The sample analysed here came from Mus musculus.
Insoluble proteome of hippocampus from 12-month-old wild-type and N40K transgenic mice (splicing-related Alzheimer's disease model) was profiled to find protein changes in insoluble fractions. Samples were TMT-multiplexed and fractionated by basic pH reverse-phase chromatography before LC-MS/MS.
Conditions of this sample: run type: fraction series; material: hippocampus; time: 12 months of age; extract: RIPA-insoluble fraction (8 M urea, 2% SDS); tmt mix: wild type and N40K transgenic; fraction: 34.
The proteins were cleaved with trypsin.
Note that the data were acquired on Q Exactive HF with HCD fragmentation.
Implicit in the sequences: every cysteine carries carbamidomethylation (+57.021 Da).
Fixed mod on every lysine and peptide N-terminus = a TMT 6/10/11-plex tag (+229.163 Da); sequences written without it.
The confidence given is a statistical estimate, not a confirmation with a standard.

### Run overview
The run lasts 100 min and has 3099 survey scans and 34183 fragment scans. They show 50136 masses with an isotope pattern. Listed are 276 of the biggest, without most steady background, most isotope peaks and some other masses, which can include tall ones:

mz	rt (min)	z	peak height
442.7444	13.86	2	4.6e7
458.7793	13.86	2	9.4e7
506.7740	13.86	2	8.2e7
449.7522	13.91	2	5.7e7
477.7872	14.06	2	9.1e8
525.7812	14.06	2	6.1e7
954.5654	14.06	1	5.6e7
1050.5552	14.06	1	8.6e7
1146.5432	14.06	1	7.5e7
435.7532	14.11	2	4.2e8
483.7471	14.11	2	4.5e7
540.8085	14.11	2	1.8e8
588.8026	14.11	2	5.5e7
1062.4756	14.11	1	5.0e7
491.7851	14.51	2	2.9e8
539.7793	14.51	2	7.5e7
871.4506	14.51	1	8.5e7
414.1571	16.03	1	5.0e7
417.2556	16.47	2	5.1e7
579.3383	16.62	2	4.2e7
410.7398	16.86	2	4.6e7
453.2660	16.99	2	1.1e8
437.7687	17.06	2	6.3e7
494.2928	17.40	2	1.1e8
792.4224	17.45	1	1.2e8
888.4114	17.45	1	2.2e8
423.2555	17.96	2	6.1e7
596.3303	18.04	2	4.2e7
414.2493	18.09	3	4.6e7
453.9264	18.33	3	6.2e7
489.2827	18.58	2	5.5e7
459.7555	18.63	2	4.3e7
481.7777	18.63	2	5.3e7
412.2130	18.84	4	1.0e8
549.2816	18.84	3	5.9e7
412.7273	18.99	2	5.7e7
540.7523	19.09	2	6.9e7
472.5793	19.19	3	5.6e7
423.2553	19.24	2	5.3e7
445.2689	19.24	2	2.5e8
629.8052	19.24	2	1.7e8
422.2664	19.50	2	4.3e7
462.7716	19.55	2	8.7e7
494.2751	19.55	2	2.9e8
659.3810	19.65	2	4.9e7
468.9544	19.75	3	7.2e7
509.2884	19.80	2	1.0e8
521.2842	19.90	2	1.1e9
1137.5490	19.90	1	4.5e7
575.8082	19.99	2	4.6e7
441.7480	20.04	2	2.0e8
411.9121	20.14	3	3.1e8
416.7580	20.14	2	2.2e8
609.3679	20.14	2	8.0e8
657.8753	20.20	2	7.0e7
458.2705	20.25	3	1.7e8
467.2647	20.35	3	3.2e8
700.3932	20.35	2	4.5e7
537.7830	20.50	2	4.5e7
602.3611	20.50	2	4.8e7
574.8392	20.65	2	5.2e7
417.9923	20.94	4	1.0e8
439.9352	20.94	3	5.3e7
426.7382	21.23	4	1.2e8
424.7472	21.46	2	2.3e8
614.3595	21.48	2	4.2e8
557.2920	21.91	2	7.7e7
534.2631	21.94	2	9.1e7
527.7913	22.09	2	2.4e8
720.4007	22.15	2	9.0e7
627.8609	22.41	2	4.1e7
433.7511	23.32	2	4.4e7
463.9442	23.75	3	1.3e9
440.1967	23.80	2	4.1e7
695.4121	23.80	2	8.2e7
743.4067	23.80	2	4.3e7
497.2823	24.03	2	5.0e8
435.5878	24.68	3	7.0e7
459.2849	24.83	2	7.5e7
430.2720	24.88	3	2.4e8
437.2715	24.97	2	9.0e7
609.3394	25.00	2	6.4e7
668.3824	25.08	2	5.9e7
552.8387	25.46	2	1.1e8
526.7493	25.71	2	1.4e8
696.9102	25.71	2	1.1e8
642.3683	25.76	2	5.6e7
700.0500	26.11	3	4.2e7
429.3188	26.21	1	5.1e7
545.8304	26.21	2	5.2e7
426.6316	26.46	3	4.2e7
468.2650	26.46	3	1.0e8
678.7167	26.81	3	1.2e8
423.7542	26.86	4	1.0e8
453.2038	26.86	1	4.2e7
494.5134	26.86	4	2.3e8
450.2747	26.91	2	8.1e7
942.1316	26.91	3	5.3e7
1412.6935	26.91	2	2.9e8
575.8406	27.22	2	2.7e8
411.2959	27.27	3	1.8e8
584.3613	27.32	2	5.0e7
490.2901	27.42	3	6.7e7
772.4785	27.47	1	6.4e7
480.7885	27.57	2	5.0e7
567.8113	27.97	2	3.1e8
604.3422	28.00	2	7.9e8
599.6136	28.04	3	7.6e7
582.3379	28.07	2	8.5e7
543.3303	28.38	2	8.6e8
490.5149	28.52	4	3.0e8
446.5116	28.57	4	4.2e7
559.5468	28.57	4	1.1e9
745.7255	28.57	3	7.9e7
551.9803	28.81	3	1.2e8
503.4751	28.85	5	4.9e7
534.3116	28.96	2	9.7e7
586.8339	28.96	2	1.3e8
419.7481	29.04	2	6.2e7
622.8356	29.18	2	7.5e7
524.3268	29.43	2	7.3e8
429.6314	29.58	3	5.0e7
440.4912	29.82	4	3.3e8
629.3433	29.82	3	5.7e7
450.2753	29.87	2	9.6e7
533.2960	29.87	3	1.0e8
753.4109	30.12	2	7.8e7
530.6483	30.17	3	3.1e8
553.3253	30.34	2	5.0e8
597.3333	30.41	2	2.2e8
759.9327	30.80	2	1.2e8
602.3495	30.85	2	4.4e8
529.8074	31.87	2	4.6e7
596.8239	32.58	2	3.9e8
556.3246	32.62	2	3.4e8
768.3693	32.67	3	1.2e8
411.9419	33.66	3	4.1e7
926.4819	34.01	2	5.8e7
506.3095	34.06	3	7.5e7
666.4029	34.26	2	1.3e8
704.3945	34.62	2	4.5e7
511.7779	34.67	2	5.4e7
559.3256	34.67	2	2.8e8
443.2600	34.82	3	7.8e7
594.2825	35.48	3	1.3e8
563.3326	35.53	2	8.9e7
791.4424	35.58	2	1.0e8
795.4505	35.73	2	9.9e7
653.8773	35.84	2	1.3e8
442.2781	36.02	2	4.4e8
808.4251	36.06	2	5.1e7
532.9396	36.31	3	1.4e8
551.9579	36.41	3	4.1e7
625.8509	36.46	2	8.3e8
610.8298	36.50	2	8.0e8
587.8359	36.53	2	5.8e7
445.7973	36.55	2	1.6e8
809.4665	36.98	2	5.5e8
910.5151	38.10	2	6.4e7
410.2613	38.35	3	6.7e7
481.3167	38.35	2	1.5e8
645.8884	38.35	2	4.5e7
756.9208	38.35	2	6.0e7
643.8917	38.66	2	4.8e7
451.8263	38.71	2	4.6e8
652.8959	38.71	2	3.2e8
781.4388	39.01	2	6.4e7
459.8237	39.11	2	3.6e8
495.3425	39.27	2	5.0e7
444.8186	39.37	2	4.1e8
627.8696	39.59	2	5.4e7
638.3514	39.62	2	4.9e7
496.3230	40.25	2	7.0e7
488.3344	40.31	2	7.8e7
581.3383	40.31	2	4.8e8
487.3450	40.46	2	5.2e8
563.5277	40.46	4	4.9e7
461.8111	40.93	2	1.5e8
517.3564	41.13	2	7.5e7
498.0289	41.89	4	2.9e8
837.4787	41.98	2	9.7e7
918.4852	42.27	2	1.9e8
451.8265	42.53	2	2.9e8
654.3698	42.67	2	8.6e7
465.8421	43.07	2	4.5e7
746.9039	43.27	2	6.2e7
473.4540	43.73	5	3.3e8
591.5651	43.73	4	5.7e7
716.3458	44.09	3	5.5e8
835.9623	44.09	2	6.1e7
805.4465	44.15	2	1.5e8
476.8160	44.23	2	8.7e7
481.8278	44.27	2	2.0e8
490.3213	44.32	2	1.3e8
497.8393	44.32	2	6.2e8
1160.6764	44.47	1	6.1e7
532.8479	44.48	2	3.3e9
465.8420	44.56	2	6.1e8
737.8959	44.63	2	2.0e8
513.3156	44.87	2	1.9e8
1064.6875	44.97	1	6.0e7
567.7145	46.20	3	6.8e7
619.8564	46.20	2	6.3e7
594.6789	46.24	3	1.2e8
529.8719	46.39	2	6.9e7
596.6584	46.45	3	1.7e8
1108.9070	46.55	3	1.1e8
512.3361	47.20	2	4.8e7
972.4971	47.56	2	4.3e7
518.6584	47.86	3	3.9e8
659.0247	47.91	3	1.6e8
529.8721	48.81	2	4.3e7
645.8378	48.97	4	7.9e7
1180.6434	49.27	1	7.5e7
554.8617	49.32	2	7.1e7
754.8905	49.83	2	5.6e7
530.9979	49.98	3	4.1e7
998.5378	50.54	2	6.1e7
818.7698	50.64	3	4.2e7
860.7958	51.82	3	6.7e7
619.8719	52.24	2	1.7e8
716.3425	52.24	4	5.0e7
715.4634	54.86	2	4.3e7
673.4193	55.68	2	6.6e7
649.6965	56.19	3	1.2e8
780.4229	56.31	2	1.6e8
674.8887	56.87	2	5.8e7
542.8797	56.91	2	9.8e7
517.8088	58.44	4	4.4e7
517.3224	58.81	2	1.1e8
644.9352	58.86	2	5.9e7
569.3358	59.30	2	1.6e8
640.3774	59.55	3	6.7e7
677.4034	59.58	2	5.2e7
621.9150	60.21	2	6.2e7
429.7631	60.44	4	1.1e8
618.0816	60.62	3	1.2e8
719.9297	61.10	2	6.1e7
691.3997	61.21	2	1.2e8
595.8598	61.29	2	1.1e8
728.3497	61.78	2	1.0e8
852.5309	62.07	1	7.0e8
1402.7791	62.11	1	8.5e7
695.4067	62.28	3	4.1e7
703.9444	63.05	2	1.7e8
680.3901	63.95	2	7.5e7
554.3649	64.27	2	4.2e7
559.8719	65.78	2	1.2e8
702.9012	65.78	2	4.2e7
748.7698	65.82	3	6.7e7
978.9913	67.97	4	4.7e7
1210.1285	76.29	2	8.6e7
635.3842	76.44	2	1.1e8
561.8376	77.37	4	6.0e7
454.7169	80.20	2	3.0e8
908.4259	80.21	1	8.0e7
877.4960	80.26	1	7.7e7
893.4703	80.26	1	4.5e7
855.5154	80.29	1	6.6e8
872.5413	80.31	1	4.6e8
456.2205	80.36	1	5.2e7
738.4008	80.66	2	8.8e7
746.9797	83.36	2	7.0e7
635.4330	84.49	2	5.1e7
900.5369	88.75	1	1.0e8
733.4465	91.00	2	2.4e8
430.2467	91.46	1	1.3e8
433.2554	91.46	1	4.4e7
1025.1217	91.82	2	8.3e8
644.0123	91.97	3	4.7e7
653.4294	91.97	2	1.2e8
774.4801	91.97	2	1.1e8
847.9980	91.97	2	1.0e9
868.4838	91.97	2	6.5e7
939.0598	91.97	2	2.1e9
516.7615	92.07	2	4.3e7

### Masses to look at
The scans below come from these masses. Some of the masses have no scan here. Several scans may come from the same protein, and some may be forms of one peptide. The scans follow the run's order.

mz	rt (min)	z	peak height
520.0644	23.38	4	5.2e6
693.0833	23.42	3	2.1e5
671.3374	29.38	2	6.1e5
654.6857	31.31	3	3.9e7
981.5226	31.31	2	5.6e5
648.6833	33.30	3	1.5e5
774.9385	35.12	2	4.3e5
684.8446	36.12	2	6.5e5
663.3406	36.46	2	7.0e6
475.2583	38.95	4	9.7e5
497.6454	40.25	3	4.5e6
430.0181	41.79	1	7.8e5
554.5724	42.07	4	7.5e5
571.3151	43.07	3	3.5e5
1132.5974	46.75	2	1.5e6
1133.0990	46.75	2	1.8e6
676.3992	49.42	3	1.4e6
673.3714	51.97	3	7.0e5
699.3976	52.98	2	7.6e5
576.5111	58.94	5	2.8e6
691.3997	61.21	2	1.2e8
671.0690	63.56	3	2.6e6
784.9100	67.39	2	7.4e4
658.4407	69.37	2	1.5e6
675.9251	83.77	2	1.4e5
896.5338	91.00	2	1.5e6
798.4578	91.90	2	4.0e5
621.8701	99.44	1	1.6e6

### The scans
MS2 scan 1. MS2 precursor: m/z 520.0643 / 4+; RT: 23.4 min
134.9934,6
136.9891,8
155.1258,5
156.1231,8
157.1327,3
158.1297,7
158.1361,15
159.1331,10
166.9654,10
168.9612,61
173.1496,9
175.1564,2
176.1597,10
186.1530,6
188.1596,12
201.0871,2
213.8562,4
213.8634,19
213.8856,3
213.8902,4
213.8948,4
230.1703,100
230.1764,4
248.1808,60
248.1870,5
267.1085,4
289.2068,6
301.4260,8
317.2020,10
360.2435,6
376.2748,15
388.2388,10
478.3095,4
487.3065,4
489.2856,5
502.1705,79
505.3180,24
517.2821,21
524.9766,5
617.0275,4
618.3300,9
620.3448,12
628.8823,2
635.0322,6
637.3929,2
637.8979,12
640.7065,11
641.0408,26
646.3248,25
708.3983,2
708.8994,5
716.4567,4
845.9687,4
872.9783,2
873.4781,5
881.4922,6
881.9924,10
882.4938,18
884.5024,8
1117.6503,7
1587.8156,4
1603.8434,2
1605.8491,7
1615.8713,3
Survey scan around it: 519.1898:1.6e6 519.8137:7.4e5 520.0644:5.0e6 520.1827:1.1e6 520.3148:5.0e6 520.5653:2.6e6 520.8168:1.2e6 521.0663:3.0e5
Peak assignments:
230.1703  whole tag
646.3248  b(4)
505.3180  y(2)
517.2821  b(3)
376.2748  y(1)
620.3448  y(3)
317.2020  b(1)
388.2388  b(2)
618.3300  a(4)
289.2068  a(1)
360.2435  a(2)
489.2856  a(3)
524.9766  b(8)+++
716.4567  y(6)++
487.3065  y(2)-H2O
Best hit: SAEEPKKDEK
P(correct): 0.99
Protein: Heterochromatin protein 1-binding protein 3 (Hp1bp3, Q3TEA8)

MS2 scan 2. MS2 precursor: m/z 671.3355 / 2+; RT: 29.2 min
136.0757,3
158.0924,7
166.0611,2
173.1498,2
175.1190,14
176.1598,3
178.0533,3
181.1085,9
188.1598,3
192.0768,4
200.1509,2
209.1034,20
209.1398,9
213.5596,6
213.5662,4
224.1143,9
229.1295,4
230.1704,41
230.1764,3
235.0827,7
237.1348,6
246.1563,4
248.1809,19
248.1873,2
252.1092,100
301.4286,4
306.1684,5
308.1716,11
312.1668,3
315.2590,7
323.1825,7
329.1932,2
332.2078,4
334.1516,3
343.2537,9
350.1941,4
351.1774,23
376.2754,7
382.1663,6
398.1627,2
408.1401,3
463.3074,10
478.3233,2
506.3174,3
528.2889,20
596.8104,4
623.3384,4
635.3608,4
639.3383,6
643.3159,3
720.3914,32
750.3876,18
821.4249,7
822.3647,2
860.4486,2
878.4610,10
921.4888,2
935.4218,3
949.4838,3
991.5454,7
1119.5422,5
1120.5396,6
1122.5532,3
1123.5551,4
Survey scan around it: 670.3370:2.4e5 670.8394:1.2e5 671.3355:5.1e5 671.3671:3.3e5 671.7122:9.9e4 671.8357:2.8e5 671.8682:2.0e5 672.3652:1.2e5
Peak assignments:
230.1704  whole tag
528.2889  y(5)-CH4SO
750.3876  b(4)
175.1190  y(1)
343.2537  b(1)
158.0924  y(1)-NH3
315.2590  a(1)
821.4249  b(5)
639.3383  prec-CH4SO++
246.1563  y(2)
635.3608  b(3)
229.1295  y(2)-NH3
136.0757  immonium Y
506.3174  b(2)
935.4218  y(8)-CH4SO
949.4838  b(6)
643.3159  y(6)-CH4SO
921.4888  a(6)
329.1932  y(3)-CH4SO
478.3233  a(2)
Best hit: LYEDAQM(+15.99)AR
P(correct): 0.99
Protein: Rap guanine nucleotide exchange factor 2 (Rapgef2, Q8CHG7)

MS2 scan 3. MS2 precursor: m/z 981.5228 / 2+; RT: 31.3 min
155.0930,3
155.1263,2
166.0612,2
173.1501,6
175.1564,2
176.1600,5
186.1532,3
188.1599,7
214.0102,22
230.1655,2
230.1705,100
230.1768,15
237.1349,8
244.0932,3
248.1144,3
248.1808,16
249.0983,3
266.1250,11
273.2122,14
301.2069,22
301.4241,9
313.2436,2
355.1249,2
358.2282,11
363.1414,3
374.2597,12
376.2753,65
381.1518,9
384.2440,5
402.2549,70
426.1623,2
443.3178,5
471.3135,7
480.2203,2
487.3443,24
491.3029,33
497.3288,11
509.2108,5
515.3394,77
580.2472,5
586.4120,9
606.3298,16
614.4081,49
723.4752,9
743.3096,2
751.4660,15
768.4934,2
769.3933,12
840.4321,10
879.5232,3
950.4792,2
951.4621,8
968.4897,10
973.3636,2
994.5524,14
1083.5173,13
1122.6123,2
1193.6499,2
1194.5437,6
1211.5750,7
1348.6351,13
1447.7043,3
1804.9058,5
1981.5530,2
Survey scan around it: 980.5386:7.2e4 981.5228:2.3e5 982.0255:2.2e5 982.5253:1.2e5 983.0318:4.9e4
Peak assignments:
230.1705  whole tag
515.3394  b(3)
402.2549  b(2)
376.2753  y(1)
614.4081  b(4)
491.3029  y(2)
487.3443  a(3)
301.2069  b(1)
606.3298  y(3)
751.4660  b(5)
994.5524  b(7)
273.2122  a(1)
1083.5173  y(7)
1348.6351  y(9)
374.2597  a(2)
769.3933  y(4)
497.3288  b(3)-H2O
266.1250  int. HQ
968.4897  y(6)
840.4321  y(5)
586.4120  a(4)
723.4752  a(5)
381.1518  int. HQD
237.1349  int. VH
951.4621  y(6)-NH3
1211.5750  y(8)
1194.5437  y(8)-NH3
509.2108  int. HQDQ
384.2440  b(2)-H2O
1447.7043  y(10)
244.0932  int. QD
879.5232  b(6)
1193.6499  b(9)
1122.6123  b(8)
480.2203  int. VHQD
950.4792  y(6)-H2O
Best hit: ATIVHQDQAYDDK
P(correct): 0.99
Protein: Semaphorin-7A (Sema7a, Q9QUR8)

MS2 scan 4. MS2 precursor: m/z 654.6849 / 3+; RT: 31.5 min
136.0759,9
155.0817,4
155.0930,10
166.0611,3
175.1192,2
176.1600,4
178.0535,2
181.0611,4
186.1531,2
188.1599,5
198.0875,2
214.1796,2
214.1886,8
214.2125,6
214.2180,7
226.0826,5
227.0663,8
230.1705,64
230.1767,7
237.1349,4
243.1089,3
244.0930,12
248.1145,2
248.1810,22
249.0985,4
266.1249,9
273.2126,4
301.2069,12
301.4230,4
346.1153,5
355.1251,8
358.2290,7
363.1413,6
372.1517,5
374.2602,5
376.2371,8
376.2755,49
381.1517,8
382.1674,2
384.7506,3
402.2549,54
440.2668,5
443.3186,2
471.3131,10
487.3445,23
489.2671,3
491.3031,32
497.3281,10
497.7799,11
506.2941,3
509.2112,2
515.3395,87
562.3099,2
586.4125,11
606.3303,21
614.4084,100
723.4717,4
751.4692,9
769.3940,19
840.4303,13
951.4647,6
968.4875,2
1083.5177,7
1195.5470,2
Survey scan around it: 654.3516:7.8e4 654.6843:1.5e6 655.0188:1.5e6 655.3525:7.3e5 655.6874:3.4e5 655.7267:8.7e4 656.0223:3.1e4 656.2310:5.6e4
The same neutral mass as scan 3, in a different charge state and at about the same time. Shared peaks include scan 3's b(5), y(1), y(2), y(3), y(4), y(5), y(6) and y(7).
Peak assignments:
614.4084  b(4)
515.3395  b(3)
230.1705  whole tag
402.2549  b(2)
376.2755  y(1)
491.3031  y(2)
487.3445  a(3)
606.3303  y(3)
769.3940  y(4)
840.4303  y(5)
244.0930  int. QD
301.2069  b(1)
497.7799  b(7)++
586.4125  a(4)
497.3281  b(3)-H2O
266.1249  int. HQ
136.0759  immonium Y
751.4692  b(5)
381.1517  int. HQD
376.2371  b(5)++
1083.5177  y(7)
951.4647  y(6)-NH3
374.2602  a(2)
372.1517  int. QDQ
440.2668  b(6)++
723.4717  a(5)
273.2126  a(1)
237.1349  int. VH
489.2671  b(7)-NH3++
509.2112  int. HQDQ
968.4875  y(6)
Best hit: ATIVHQDQAYDDK
P(correct): 0.99
Protein: Semaphorin-7A (Sema7a, Q9QUR8)

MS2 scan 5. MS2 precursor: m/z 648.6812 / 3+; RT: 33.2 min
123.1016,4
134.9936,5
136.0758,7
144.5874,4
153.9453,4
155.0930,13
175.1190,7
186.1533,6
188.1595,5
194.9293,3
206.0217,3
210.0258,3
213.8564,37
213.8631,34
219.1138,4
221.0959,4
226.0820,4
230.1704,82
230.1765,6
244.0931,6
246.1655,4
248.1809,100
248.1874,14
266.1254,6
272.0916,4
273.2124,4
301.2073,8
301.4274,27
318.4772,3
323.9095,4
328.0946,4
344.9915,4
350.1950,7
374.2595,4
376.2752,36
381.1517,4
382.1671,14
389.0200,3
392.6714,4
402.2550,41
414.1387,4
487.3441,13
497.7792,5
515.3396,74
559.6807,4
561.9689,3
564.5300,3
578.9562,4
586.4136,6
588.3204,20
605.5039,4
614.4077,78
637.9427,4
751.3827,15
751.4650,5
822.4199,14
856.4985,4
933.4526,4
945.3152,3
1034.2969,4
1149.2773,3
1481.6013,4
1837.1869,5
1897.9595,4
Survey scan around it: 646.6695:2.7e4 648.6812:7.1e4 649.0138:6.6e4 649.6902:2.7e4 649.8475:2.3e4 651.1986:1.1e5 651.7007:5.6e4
Peak assignments:
230.1704  whole tag
614.4077  b(4)
515.3396  b(3)
402.2550  b(2)
376.2752  y(1)
588.3204  y(3)
751.3827  y(4)
822.4199  y(5)
487.3441  a(3)
301.2073  b(1)
136.0758  immonium Y
586.4136  a(4)
497.7792  b(7)++
751.4650  b(5)
381.1517  int. HQD
374.2595  a(2)
933.4526  y(6)-NH3
273.2124  a(1)
Best hit: ATIVHQDQAYD(-18.01)DK
P(correct): 0.45
Could also be: ATIVHQDQAYDD(-18.01)K (0.45)
Protein: Semaphorin-7A (Sema7a, Q9QUR8)

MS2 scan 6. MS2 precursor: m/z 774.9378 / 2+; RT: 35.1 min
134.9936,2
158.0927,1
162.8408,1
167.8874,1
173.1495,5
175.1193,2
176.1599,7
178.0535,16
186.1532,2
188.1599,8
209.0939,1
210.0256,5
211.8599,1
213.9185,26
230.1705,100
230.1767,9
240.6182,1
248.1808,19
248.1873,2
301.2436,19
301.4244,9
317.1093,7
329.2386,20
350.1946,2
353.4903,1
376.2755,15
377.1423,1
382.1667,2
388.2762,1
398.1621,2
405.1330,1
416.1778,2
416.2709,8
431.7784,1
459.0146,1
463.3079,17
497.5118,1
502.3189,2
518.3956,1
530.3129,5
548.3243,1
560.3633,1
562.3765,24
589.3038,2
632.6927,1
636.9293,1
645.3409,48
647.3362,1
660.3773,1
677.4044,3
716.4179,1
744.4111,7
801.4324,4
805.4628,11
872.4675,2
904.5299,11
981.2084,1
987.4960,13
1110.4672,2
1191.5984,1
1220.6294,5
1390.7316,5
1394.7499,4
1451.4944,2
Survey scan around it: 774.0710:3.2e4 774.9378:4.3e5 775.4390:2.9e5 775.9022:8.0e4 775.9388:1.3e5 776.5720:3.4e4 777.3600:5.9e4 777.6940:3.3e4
Peak assignments:
230.1705  whole tag
645.3409  b(4)
562.3765  y(3)
329.2386  b(1)
301.2436  a(1)
463.3079  y(2)
376.2755  y(1)
987.4960  b(8)
805.4628  y(6)
904.5299  y(7)
416.2709  b(2)
317.1093  int. SND
744.4111  b(5)
1220.6294  y(10)
530.3129  b(3)
801.4324  b(6)
677.4044  y(4)
872.4675  b(7)
502.3189  a(3)
416.1778  int. SNDV
388.2762  a(2)
660.3773  y(4)-NH3
716.4179  a(5)
Best hit: VSNDVGADVSK
P(correct): 0.99
Protein: Cell adhesion molecule DSCAM (Dscam, Q9ERC8)

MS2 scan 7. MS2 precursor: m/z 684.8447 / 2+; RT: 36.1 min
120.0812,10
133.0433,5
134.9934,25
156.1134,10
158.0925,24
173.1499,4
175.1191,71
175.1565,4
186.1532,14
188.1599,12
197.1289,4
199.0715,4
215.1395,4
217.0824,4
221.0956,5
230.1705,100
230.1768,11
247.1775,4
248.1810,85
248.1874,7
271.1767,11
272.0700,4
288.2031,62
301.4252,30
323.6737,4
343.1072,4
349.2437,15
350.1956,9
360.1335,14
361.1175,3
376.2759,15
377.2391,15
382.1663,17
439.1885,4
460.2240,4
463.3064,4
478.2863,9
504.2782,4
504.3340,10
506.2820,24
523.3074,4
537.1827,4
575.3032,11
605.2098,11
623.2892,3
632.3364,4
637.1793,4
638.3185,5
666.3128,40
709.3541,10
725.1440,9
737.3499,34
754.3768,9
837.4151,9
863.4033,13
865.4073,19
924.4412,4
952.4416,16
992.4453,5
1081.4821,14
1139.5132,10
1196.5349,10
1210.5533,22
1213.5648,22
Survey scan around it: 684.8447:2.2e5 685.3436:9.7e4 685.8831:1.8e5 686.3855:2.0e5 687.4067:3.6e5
Peak assignments:
230.1705  whole tag
175.1191  y(1)
288.2031  y(2)
666.3128  b(3)
737.3499  b(4)
506.2820  b(2)
158.0925  y(1)-NH3
865.4073  b(5)
952.4416  b(6)
349.2437  a(1)
377.2391  b(1)
360.1335  int. CAQ
1081.4821  b(7)
863.4033  y(7)
271.1767  y(2)-NH3
120.0812  immonium F
709.3541  a(4)
837.4151  a(5)
478.2863  a(2)
992.4453  y(8)
638.3185  a(3)
133.0433  immonium C(cam)
199.0715  int. SE-H2O
343.1072  int. ECA-H2O
632.3364  y(5)
217.0824  int. SE
504.2782  y(4)
924.4412  a(6)
361.1175  int. ECA
Best hit: FECAQSELR
P(correct): 0.99
Protein: Coiled-coil domain containing 170 (Ccdc170, D3YXL0)

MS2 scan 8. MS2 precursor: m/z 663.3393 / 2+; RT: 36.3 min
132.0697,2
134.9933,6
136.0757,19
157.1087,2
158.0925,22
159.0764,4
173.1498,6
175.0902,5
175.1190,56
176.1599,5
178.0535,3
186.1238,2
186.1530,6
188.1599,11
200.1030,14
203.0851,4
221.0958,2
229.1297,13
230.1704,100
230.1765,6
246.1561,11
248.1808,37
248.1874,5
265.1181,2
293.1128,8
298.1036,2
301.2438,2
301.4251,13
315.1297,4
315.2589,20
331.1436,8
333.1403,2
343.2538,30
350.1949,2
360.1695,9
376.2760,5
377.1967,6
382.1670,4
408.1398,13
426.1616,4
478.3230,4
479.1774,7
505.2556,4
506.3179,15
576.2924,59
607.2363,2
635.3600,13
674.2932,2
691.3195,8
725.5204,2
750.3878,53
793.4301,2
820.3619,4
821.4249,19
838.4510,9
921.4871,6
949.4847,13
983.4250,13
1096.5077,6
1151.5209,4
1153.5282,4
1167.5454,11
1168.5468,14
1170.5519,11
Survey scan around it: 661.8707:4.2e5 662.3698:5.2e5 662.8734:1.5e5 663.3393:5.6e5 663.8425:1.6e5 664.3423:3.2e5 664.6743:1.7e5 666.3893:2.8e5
Against scan 2, this peptide measures about 15.99 Da lighter. The peaks in common include scan 2's b(1), b(2), b(3), b(4), b(5), b(6), y(1) and y(2).
Peak assignments:
230.1704  whole tag
576.2924  y(5)
175.1190  y(1)
750.3878  b(4)
343.2538  b(1)
158.0925  y(1)-NH3
315.2589  a(1)
821.4249  b(5)
136.0757  immonium Y
506.3179  b(2)
200.1030  int. AQ
949.4847  b(6)
229.1297  y(2)-NH3
408.1398  int. YED
635.3600  b(3)
983.4250  y(8)
246.1561  y(2)
360.1695  y(3)-NH3
293.1128  int. YE
691.3195  y(6)
331.1436  int. AQM
479.1774  int. YEDA
921.4871  a(6)
377.1967  y(3)
175.0902  int. MA-CO
820.3619  y(7)
478.3230  a(2)
315.1297  int. DAQ
505.2556  y(4)
203.0851  int. MA
793.4301  a(5)
157.1087  y(1)-H2O
265.1181  int. YE-CO
674.2932  y(6)-NH3
Best hit: LYEDAQMAR
P(correct): 0.99
Protein: Rap guanine nucleotide exchange factor 2 (Rapgef2, Q8CHG7)

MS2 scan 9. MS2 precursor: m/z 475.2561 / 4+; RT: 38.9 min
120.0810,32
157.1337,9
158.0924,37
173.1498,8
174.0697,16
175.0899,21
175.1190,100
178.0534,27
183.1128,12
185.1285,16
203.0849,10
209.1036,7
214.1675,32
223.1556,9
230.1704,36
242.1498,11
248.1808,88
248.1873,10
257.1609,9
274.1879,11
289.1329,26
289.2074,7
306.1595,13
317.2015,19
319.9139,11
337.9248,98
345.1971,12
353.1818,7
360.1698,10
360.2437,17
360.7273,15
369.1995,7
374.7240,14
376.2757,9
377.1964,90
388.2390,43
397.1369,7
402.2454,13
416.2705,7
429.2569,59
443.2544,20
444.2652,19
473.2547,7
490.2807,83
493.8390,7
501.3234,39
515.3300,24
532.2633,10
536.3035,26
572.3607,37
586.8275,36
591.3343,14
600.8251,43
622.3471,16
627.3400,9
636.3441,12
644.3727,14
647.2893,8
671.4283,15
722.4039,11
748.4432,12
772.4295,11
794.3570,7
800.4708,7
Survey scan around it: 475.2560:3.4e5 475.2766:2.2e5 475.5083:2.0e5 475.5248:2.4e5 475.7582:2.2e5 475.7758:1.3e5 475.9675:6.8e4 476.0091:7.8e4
Peak assignments:
175.1190  y(1)
377.1964  y(3)
490.2807  y(4)
600.8251  b(9)++
388.2390  b(2)
501.3234  b(3)
572.3607  b(4)
158.0924  y(1)-NH3
230.1704  whole tag
289.1329  y(2)-NH3
536.3035  b(8)++
175.0899  int. AM-CO
317.2015  b(1)
360.2437  a(2)
185.1285  int. AL
671.4283  b(5)
306.1595  y(2)
636.3441  b(10)++
360.1698  y(3)-NH3
203.0849  int. AM
627.3400  y(5)
157.1337  int. AL-CO
800.4708  b(6)
289.2074  a(1)
209.1036  int. AH
473.2547  y(4)-NH3
Best hit: SALAVERDEAHLAMR
P(correct): 0.90
Protein: Coiled-coil domain containing 170 (Ccdc170, D3YXL0)

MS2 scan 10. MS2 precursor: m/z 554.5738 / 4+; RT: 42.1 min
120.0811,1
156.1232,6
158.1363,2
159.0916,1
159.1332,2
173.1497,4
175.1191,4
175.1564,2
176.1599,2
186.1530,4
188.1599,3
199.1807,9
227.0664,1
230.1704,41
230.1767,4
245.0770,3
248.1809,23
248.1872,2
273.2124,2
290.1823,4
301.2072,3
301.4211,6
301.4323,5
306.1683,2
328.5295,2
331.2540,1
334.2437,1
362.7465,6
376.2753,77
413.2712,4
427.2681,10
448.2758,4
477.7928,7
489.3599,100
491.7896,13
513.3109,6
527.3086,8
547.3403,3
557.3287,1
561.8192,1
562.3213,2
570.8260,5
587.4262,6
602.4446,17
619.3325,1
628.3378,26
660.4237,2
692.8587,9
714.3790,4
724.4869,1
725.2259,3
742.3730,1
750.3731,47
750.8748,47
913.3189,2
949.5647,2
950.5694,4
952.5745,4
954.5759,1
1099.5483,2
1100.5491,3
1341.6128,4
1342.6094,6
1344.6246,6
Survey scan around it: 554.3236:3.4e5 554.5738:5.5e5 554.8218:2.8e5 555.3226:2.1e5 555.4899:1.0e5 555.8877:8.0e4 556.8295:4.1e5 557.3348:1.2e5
Peak assignments:
489.3599  y(2)
376.2753  y(1)
750.8748  b(9)++ 13C
750.3731  b(9)++
230.1704  whole tag
628.3378  b(7)++
602.4446  y(3)
491.7896  b(4)++
427.2681  b(3)++
692.8587  b(8)++
527.3086  b(5)++
587.4262  b(1)
362.7465  b(2)++
570.8260  b(6)++
245.0770  int. DE
562.3213  b(6)-H2O++ 13C
561.8192  b(6)-H2O++
227.0664  int. DE-H2O
619.3325  b(7)-H2O++
724.4869  b(2)
Best hit: KHEEASDEDLILK isolated at M+1
P(correct): 0.99
Protein: Coiled-coil domain containing 170 (Ccdc170, D3YXL0)

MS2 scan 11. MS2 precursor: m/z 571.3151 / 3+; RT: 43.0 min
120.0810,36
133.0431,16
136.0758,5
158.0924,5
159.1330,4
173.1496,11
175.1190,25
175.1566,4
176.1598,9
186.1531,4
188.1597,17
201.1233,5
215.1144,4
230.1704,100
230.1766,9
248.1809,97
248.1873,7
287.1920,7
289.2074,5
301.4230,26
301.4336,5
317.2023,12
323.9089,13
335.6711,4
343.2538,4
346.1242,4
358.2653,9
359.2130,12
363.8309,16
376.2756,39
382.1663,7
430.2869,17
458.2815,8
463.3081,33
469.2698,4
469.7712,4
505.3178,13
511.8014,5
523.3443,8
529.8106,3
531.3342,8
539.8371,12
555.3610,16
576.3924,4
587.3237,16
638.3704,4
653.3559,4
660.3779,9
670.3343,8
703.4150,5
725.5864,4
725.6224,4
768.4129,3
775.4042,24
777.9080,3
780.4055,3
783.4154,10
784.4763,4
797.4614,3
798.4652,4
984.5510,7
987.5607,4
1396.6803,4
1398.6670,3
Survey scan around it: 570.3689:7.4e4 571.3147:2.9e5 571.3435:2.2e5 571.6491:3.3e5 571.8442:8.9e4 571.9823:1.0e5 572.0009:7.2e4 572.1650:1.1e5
Peak assignments:
230.1704  whole tag
376.2756  y(1)
120.0810  immonium F
775.4042  b(5)
430.2869  b(2)
505.3178  y(2)
317.2023  b(1)
660.3779  b(4)
358.2653  y(1)-H2O
531.3342  b(3)
289.2074  a(1)
469.7712  y(5)++ 13C
469.2698  y(5)++
346.1242  int. TED
Best hit: SLTEDFEREK
P(correct): 0.95
Protein: Serine-rich coiled-coil domain-containing protein 1 (Ccser1, Q8C0C4)

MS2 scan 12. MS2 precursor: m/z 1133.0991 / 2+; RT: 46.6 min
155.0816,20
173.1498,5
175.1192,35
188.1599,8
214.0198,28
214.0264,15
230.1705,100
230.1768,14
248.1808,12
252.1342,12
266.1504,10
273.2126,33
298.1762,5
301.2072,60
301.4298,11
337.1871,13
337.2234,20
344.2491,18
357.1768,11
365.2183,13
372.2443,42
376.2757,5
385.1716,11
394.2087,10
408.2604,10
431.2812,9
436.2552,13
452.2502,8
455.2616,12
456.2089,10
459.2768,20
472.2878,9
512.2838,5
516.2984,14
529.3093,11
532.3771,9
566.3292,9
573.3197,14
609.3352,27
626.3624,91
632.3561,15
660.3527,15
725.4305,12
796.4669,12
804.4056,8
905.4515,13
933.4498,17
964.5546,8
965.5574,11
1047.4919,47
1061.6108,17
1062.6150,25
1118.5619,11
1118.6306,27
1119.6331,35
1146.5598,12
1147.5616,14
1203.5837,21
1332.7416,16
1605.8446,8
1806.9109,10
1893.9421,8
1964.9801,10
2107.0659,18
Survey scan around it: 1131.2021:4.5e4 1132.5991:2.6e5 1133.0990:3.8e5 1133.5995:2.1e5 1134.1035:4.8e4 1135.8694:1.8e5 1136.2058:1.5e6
Peak assignments:
230.1705  whole tag
626.3624  y(6)
301.2072  b(1)
1047.4919  b(10)
372.2443  b(2)
175.1192  y(1)
1119.6331  y(12) 13C
273.2126  a(1)
609.3352  y(6)-NH3
1118.6306  y(12)
1062.6150  y(11) 13C
1203.5837  b(12)
459.2768  b(3)
155.0816  int. GP
344.2491  a(2)
1061.6108  y(11)
933.4498  b(9)
632.3561  a(6)
660.3527  b(6)
516.2984  b(4)
573.3197  b(5)
1147.5616  b(11) 13C
436.2552  int. PPAAV
365.2183  int. PGPL
337.1871  int. PPAA
905.4515  a(9)
725.4305  y(7)
1146.5598  b(11)
455.2616  y(4)-NH3
252.1342  int. GPP
796.4669  y(8)
1118.5619  a(11)
965.5574  y(10) 13C
529.3093  y(5)
266.1504  int. PPA
472.2878  y(4)
431.2812  a(3)
964.5546  y(10)
804.4056  b(8)
452.2502  int. PGPLS
298.1762  int. PLS
512.2838  y(5)-NH3
Best hit: AASGGSSGENVGPPAAVPGPLSR isolated at M+1
P(correct): 0.90
Protein: Isoform 2 of Serine/threonine-protein kinase TAO2 (Taok2, Q6ZQ29-2) (or a close relative)

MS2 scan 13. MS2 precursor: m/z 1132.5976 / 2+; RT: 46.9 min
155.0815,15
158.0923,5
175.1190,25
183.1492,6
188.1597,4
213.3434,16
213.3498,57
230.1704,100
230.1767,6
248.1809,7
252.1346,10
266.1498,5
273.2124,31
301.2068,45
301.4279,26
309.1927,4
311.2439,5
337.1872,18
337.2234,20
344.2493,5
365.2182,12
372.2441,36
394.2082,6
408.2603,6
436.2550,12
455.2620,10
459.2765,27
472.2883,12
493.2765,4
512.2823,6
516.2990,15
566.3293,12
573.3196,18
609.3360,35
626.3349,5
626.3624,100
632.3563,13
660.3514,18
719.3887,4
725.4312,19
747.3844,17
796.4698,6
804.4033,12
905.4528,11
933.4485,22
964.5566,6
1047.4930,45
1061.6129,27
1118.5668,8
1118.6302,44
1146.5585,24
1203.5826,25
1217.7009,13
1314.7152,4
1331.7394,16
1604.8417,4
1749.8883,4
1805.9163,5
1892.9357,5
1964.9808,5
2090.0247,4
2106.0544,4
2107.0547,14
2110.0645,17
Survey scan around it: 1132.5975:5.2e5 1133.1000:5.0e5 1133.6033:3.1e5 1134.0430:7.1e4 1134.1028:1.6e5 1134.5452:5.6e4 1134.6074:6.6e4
Peak assignments:
230.1704  whole tag
626.3624  y(6)
301.2068  b(1)
1047.4930  b(10)
1118.6302  y(12)
372.2441  b(2)
609.3360  y(6)-NH3
273.2124  a(1)
1061.6129  y(11)
459.2765  b(3)
175.1190  y(1)
1203.5826  b(12)
1146.5585  b(11)
933.4485  b(9)
725.4312  y(7)
337.1872  int. PPAA
573.3196  b(5)
660.3514  b(6)
747.3844  b(7)
1331.7394  y(14)
155.0815  int. GP
516.2990  b(4)
632.3563  a(6)
1217.7009  y(13)
804.4033  b(8)
472.2883  y(4)
436.2550  int. PPAAV
365.2182  int. PGPL
905.4528  a(9)
455.2620  y(4)-NH3
252.1346  int. GPP
1118.5668  a(11)
512.2823  y(5)-NH3
964.5566  y(10)
796.4698  y(8)
1805.9163  y(20)
344.2493  a(2)
1892.9357  y(21)
266.1498  int. PPA
158.0923  y(1)-NH3
719.3887  a(7)
1314.7152  y(14)-NH3
1604.8417  y(17)
493.2765  int. PAAVPG
Best hit: AASGGSSGENVGPPAAVPGPLSR
P(correct): 0.99
Protein: Isoform 2 of Serine/threonine-protein kinase TAO2 (Taok2, Q6ZQ29-2) (or a close relative)

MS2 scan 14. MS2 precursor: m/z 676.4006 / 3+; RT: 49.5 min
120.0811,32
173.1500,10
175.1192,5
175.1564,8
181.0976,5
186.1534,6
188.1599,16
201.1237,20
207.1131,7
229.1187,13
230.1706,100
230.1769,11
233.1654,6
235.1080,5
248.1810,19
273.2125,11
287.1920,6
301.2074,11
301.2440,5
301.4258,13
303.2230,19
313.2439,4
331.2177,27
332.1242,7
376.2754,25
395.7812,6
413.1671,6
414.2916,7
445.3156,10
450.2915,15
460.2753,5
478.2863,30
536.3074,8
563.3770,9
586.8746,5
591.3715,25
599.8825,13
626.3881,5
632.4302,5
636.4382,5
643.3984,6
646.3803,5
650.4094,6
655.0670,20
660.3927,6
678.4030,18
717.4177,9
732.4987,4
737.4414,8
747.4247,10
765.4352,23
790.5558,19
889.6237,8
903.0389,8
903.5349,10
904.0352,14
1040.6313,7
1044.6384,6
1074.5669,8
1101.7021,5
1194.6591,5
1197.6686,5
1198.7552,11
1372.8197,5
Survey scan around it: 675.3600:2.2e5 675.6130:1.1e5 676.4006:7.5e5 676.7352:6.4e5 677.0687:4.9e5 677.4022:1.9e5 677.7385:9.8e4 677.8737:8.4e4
Peak assignments:
230.1706  whole tag
120.0811  immonium F
478.2863  b(2)
331.2177  b(1)
591.3715  b(3)
376.2754  y(1)
765.4352  b(5)
655.0670  prec-CH4SO+++
303.2230  a(1)
790.5558  y(3)
678.4030  b(4)
450.2915  a(2)
1198.7552  y(7)-CH4SO
747.4247  b(5)-H2O
445.3156  y(4)++
563.3770  a(3)
737.4414  a(5)
889.6237  y(4)
1074.5669  b(8)-CH4SO
643.3984  int. EVGK
660.3927  b(4)-H2O
650.4094  a(4)
395.7812  y(3)++
1372.8197  y(9)-CH4SO
460.2753  b(2)-H2O
1101.7021  y(6)-CH4SO
Best hit: TFLSSPM(+15.99)EVGKK
P(correct): 0.99
Protein: Rap guanine nucleotide exchange factor 2 (Rapgef2, Q8CHG7)

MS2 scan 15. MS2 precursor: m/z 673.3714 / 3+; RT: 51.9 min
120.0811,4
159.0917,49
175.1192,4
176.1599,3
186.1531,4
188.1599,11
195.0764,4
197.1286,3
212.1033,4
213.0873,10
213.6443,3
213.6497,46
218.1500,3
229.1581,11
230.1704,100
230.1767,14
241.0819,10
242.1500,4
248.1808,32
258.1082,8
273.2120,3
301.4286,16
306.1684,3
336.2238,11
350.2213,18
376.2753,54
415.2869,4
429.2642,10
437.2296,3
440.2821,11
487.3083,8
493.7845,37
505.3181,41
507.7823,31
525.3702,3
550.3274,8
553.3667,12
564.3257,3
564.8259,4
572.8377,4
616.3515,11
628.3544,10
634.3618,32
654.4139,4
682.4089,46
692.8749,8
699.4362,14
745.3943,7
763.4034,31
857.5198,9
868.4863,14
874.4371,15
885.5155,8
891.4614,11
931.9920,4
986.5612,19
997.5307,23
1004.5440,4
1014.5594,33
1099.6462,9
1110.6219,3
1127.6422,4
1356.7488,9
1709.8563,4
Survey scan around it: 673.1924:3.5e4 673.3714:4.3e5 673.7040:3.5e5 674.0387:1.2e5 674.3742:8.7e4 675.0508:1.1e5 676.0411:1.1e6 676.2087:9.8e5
Peak assignments:
230.1704  whole tag
376.2753  y(1)
159.0917  immonium W
682.4089  b(4)-NH3
505.3181  y(2)
1014.5594  b(6)
634.3618  y(3)
763.4034  y(4)
507.7823  b(6)++
997.5307  b(6)-NH3
986.5612  a(6)
350.2213  b(4)++
874.4371  y(5)-NH3
699.4362  b(4)
868.4863  b(5)-NH3
553.3667  b(3)-NH3
616.3515  y(3)-H2O
891.4614  y(5)
440.2821  b(2)-NH3
229.1581  b(2)++
628.3544  b(8)++
1099.6462  a(7)
857.5198  a(5)
885.5155  b(5)
487.3083  y(2)-H2O
258.1082  int. QE
692.8749  b(9)++
745.3943  y(4)-H2O
564.8259  b(7)++ 13C
1004.5440  y(6)
1127.6422  b(7)
242.1500  int. LQ
564.3257  b(7)++
273.2120  a(1)
437.2296  y(5)-H2O++
1110.6219  b(7)-NH3
Best hit: ARLEWELQEEEK
P(correct): 0.99
Protein: Pre-mRNA-splicing factor SYF2 (Syf2, Q9D198)

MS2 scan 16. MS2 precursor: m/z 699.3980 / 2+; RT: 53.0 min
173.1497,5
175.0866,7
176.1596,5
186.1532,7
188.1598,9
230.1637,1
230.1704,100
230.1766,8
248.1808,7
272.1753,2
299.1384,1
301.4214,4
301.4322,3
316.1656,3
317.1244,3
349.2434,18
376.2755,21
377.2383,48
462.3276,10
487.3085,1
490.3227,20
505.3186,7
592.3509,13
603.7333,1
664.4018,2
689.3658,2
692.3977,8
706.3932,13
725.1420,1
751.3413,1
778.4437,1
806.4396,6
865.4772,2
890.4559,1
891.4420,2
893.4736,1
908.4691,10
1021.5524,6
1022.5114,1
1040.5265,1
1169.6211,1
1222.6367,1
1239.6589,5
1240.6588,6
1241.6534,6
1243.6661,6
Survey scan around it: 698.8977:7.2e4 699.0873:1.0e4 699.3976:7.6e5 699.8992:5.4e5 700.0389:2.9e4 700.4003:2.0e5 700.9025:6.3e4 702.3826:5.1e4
Peak assignments:
230.1704  whole tag
377.2383  b(1)
376.2755  y(1)
490.3227  b(2)
349.2434  a(1)
706.3932  y(4)
592.3509  y(3)
462.3276  a(2)
908.4691  y(5)
692.3977  b(3)
505.3186  y(2)
1021.5524  y(6)
806.4396  b(4)
316.1656  int. IW(+15.99)
317.1244  int. W(+15.99)N
689.3658  y(4)-NH3
865.4772  a(5)
664.4018  a(3)
891.4420  y(5)-NH3
487.3085  y(2)-H2O
890.4559  y(5)-H2O
893.4736  b(5)
1022.5114  b(6)
778.4437  a(4)
Best hit: FIW(+15.99)NSEK
P(correct): 0.90
Protein: Sodium/potassium-transporting ATPase subunit beta-1 (Atp1b1, P14094)

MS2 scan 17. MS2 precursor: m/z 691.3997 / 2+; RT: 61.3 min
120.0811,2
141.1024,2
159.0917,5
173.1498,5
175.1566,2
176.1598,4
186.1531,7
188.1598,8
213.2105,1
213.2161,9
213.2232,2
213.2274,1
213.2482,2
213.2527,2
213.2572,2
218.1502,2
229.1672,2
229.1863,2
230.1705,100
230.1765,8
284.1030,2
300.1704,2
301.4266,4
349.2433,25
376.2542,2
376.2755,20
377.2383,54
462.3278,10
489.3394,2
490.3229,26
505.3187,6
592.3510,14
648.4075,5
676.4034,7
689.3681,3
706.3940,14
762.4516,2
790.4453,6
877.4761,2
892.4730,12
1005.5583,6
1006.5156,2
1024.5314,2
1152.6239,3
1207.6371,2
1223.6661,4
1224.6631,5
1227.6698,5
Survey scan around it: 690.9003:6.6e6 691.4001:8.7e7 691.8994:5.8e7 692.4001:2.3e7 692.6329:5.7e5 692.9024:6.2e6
Relative to scan 16, the neutral mass is about 16.00 Da lighter. The peaks in common include that scan's b(1), b(2), y(1), y(2), y(3) and y(4). Shifted by that mass: scan 16's b(3) to 676.4034, b(4) to 790.4453, b(5) to 877.4761, b(6) to 1006.5156, y(5) to 892.4730.
Peak assignments:
230.1705  whole tag
377.2383  b(1)
490.3229  b(2)
349.2433  a(1)
376.2755  y(1)
592.3510  y(3)
706.3940  y(4)
892.4730  y(5)
462.3278  a(2)
676.4034  b(3)
790.4453  b(4)
505.3187  y(2)
1005.5583  y(6)
159.0917  immonium W
648.4075  a(3)
689.3681  y(4)-NH3
877.4761  b(5)
120.0811  immonium F
1006.5156  b(6)
300.1704  int. IW
762.4516  a(4)
Best hit: FIWNSEK
P(correct): 0.99
Protein: Sodium/potassium-transporting ATPase subunit beta-1 (Atp1b1, P14094)

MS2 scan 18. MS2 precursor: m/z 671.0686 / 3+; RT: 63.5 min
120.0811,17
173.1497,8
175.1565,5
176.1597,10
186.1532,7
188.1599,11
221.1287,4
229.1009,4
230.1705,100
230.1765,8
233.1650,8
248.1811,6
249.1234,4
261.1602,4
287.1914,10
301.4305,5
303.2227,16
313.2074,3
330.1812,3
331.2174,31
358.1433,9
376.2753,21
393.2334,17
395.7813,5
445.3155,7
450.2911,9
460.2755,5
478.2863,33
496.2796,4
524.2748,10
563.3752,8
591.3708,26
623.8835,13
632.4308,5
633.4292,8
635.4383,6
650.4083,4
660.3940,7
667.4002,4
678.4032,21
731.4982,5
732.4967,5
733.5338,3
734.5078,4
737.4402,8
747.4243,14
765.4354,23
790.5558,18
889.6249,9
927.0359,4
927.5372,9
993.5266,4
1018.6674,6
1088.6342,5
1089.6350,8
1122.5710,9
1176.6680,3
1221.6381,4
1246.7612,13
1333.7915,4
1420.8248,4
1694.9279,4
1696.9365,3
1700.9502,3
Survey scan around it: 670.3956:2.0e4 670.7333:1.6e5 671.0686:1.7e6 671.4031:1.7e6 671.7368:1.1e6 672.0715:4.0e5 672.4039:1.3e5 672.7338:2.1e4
Against scan 14, this peptide measures about 16.00 Da lighter. Shared peaks include scan 14's b(3), b(4), b(5), y(1), y(3), y(3)++, y(4) and y(4)++.
Peak assignments:
230.1705  whole tag
478.2863  b(2)
331.2174  b(1)
591.3708  b(3)
765.4354  b(5)
376.2753  y(1)
678.4032  b(4)
790.5558  y(3)
120.0811  immonium F
303.2227  a(1)
747.4243  b(5)-H2O
1246.7612  y(7)
623.8835  y(7)++
450.2911  a(2)
1122.5710  b(8)
358.1433  int. PME
889.6249  y(4)
737.4402  a(5)
563.3752  a(3)
233.1650  int. FL-CO
660.3940  b(4)-H2O
445.3155  y(4)++
1018.6674  y(5)
395.7813  y(3)++
460.2755  b(2)-H2O
1420.8248  y(9)
667.4002  y(8)++
261.1602  int. FL
229.1009  int. PM
650.4083  a(4)
1221.6381  b(9)
1333.7915  y(8)
993.5266  b(7)
733.5338  y(2)
Best hit: TFLSSPMEVGKK
P(correct): 0.99
Protein: Rap guanine nucleotide exchange factor 2 (Rapgef2, Q8CHG7)

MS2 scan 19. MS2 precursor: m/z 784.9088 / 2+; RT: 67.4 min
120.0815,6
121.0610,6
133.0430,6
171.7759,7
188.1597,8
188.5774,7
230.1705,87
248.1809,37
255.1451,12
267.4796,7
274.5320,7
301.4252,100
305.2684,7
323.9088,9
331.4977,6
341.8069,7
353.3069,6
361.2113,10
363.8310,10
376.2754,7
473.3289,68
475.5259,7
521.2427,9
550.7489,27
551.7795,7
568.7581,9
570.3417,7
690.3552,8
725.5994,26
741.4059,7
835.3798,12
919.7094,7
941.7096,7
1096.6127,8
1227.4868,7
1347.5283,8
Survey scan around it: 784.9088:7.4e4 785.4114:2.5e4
Peak assignments:
230.1705  whole tag
473.3289  y(2)
835.3798  b(4)
361.2113  b(1)
521.2427  b(2)
570.3417  y(3)-NH3
376.2754  y(1)
120.0815  immonium F
133.0430  immonium C(cam)
Best hit: MCWQFNPK
P(correct): 0.99
Protein: Insulin receptor (Insr, P15208)

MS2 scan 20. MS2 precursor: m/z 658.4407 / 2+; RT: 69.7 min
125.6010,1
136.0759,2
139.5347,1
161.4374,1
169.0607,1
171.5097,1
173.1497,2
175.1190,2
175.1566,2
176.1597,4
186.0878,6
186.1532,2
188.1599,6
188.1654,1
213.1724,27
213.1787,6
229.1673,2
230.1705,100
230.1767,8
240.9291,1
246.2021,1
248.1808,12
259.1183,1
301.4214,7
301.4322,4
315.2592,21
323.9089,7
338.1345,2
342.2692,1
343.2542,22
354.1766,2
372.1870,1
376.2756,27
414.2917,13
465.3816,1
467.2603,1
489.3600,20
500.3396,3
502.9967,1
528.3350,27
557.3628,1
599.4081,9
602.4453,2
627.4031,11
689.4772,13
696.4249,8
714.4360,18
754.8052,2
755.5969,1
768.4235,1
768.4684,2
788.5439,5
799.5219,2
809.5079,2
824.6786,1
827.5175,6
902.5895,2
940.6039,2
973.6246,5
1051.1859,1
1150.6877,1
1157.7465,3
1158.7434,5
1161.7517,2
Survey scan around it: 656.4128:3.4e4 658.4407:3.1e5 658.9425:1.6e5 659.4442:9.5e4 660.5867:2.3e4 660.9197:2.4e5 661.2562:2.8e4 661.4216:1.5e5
Peak assignments:
230.1705  whole tag
528.3350  b(3)
376.2756  y(1)
343.2542  b(1)
315.2592  a(1)
489.3600  y(2)
714.4360  b(5)
689.4772  y(4)
414.2917  b(2)
627.4031  b(4)
599.4081  a(4)
696.4249  b(5)-H2O
827.5175  b(6)
186.0878  int. AN
788.5439  y(5)
973.6246  y(7)
500.3396  a(3)
940.6039  b(7)
799.5219  a(6)
602.4453  y(3)
902.5895  y(6)
809.5079  b(6)-H2O
372.1870  int. ANVS
Best hit: IANVSILK
P(correct): 0.99
Protein: Vacuolar protein sorting-associated protein 33B (Vps33b, P59016)

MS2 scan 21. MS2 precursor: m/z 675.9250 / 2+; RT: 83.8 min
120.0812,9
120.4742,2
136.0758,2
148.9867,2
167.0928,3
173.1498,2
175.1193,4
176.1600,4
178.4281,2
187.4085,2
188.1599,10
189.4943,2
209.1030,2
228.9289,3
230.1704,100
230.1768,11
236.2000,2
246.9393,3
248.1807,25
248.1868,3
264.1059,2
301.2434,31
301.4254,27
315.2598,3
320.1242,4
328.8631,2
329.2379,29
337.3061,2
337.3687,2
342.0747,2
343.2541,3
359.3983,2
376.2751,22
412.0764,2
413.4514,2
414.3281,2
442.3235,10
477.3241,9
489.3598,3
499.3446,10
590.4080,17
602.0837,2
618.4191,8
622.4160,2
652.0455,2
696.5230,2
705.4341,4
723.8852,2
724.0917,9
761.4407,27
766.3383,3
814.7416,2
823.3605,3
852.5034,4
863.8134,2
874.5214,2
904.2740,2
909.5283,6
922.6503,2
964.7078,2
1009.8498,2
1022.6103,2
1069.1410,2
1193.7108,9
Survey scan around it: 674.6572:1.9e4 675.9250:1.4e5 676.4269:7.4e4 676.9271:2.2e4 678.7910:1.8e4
Peak assignments:
230.1704  whole tag
301.2434  a(1)
329.2379  b(1)
761.4407  b(5)
376.2751  y(1)
590.4080  y(3)
499.3446  b(3)
442.3235  b(2)
477.3241  y(2)
120.0812  immonium F
909.5283  y(6)
705.4341  y(4)
852.5034  y(5)
320.1242  int. GFD
1022.6103  y(7)
874.5214  b(6)
414.3281  a(2)
Best hit: VLGFDLTK
P(correct): 0.99
Protein: Bromodomain adjacent to zinc finger domain protein 2A (Baz2a, Q91YE5)

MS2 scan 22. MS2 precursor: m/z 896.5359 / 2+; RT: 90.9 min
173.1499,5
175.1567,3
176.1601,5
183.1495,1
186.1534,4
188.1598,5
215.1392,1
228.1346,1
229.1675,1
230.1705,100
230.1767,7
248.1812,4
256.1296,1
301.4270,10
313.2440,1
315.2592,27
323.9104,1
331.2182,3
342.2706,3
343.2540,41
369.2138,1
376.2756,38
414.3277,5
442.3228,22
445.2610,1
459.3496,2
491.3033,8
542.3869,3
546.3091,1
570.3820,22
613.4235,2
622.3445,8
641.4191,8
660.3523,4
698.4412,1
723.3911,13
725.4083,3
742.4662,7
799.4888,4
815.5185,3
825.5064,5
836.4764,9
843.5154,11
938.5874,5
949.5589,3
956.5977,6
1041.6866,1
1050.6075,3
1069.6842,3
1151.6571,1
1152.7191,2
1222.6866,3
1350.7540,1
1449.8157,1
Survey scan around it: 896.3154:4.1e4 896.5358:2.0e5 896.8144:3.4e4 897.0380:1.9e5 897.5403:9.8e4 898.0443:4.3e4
Peak assignments:
230.1705  whole tag
343.2540  b(1)
376.2756  y(1)
315.2592  a(1)
442.3228  b(2)
570.3820  b(3)
723.3911  y(4)
843.5154  b(6)
836.4764  y(5)
491.3033  y(2)
641.4191  b(4)
622.3445  y(3)
742.4662  b(5)
956.5977  b(7)
825.5064  b(6)-H2O
414.3277  a(2)
938.5874  b(7)-H2O
542.3869  a(3)
949.5589  y(6)
1050.6075  y(7)
815.5185  a(6)
725.4083  y(11)++
1069.6842  b(8)
1222.6866  y(9)
1152.7191  b(9)-H2O
613.4235  a(4)
1151.6571  y(8)
228.1346  int. VQ
215.1392  int. TL
1449.8157  y(11)
1350.7540  y(10)
1041.6866  a(8)
Best hit: IVQATTLLTMDK
P(correct): 0.99
Protein: Afadin (Afdn, Q9QZQ1)

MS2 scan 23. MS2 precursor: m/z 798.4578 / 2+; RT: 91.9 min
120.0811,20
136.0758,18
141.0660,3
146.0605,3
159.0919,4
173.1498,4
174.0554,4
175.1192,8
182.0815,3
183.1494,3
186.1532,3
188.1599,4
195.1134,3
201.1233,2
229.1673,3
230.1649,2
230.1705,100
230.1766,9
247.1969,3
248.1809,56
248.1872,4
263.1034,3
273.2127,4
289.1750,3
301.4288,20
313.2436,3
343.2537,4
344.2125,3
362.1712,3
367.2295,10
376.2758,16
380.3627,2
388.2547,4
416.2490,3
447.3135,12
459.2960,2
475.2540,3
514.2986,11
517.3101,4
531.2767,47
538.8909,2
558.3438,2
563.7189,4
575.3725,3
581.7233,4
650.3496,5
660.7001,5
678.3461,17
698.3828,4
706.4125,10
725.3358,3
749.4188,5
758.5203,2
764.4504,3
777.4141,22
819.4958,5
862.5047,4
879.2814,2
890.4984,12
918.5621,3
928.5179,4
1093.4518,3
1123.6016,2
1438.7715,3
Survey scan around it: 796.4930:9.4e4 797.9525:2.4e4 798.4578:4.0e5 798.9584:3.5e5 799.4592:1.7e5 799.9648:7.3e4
Peak assignments:
230.1705  whole tag
531.2767  b(2)
777.4141  b(4)
120.0811  immonium F
678.3461  b(3)
376.2758  y(1)
447.3135  y(2)
890.4984  b(5)
706.4125  y(4)
819.4958  y(5)
650.3496  a(3)
749.4188  a(4)
388.2547  a(1)
862.5047  a(5)
159.0919  immonium W
362.1712  int. DFV
416.2490  b(1)
575.3725  y(3)
475.2540  int. DFVI
918.5621  y(6)
558.3438  y(3)-NH3
Best hit: WDFVIMQAK
P(correct): 0.99
Protein: Regulator of G-protein signaling 9 (Rgs9, O54828)

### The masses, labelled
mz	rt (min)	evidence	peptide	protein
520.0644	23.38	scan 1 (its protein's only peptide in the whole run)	SAEEPKKDEK	Hp1bp3 (rests on one peptide)
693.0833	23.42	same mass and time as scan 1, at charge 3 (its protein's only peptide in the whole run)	SAEEPKKDEK	Hp1bp3 (rests on one peptide)
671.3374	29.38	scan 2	LYEDAQM(+15.99)AR	Rapgef2
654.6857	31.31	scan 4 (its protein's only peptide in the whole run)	ATIVHQDQAYDDK	Sema7a (rests on one peptide)
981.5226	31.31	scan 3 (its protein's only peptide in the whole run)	ATIVHQDQAYDDK	Sema7a (rests on one peptide)
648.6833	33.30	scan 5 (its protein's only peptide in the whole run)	ATIVHQDQAYD(-18.01)DK (site uncertain)	Sema7a (rests on one peptide)
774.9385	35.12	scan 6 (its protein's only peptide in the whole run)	VSNDVGADVSK	Dscam (rests on one peptide)
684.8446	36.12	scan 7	FECAQSELR	Ccdc170
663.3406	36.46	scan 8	LYEDAQMAR	Rapgef2
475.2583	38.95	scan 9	SALAVERDEAHLAMR	Ccdc170
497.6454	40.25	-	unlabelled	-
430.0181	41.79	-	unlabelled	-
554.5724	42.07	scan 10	KHEEASDEDLILK isolated at M+1	Ccdc170
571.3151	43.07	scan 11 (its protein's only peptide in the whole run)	SLTEDFEREK	Ccser1 (rests on one peptide)
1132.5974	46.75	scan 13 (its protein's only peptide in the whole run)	AASGGSSGENVGPPAAVPGPLSR	Taok2 (or a close relative) (rests on one peptide)
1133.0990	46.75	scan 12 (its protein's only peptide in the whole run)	AASGGSSGENVGPPAAVPGPLSR isolated at M+1	Taok2 (or a close relative) (rests on one peptide)
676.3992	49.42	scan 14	TFLSSPM(+15.99)EVGKK	Rapgef2
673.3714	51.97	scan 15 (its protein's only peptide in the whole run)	ARLEWELQEEEK	Syf2 (rests on one peptide)
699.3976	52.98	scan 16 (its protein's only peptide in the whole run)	FIW(+15.99)NSEK	Atp1b1 (rests on one peptide)
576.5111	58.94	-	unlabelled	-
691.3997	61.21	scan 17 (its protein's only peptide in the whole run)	FIWNSEK	Atp1b1 (rests on one peptide)
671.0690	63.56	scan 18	TFLSSPMEVGKK	Rapgef2
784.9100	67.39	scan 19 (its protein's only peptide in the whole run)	MCWQFNPK	Insr (rests on one peptide)
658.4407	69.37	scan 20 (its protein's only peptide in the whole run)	IANVSILK	Vps33b (rests on one peptide)
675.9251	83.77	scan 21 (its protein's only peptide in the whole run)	VLGFDLTK	Baz2a (rests on one peptide)
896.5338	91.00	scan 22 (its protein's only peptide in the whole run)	IVQATTLLTMDK	Afdn (rests on one peptide)
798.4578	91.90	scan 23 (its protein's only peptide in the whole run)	WDFVIMQAK	Rgs9 (rests on one peptide)
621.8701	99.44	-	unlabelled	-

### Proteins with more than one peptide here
- Scans 2, 8, 14 and 18: 2 peptides of Rap guanine nucleotide exchange factor 2 (Rapgef2, Q8CHG7). These scans cover residues 304-315 and 967-975 of its 1496 residues.
- Scans 7, 9 and 10: 3 peptides of Coiled-coil domain containing 170 (Ccdc170, D3YXL0). These scans cover residues 59-67, 187-199 and 525-539 of its 722 residues.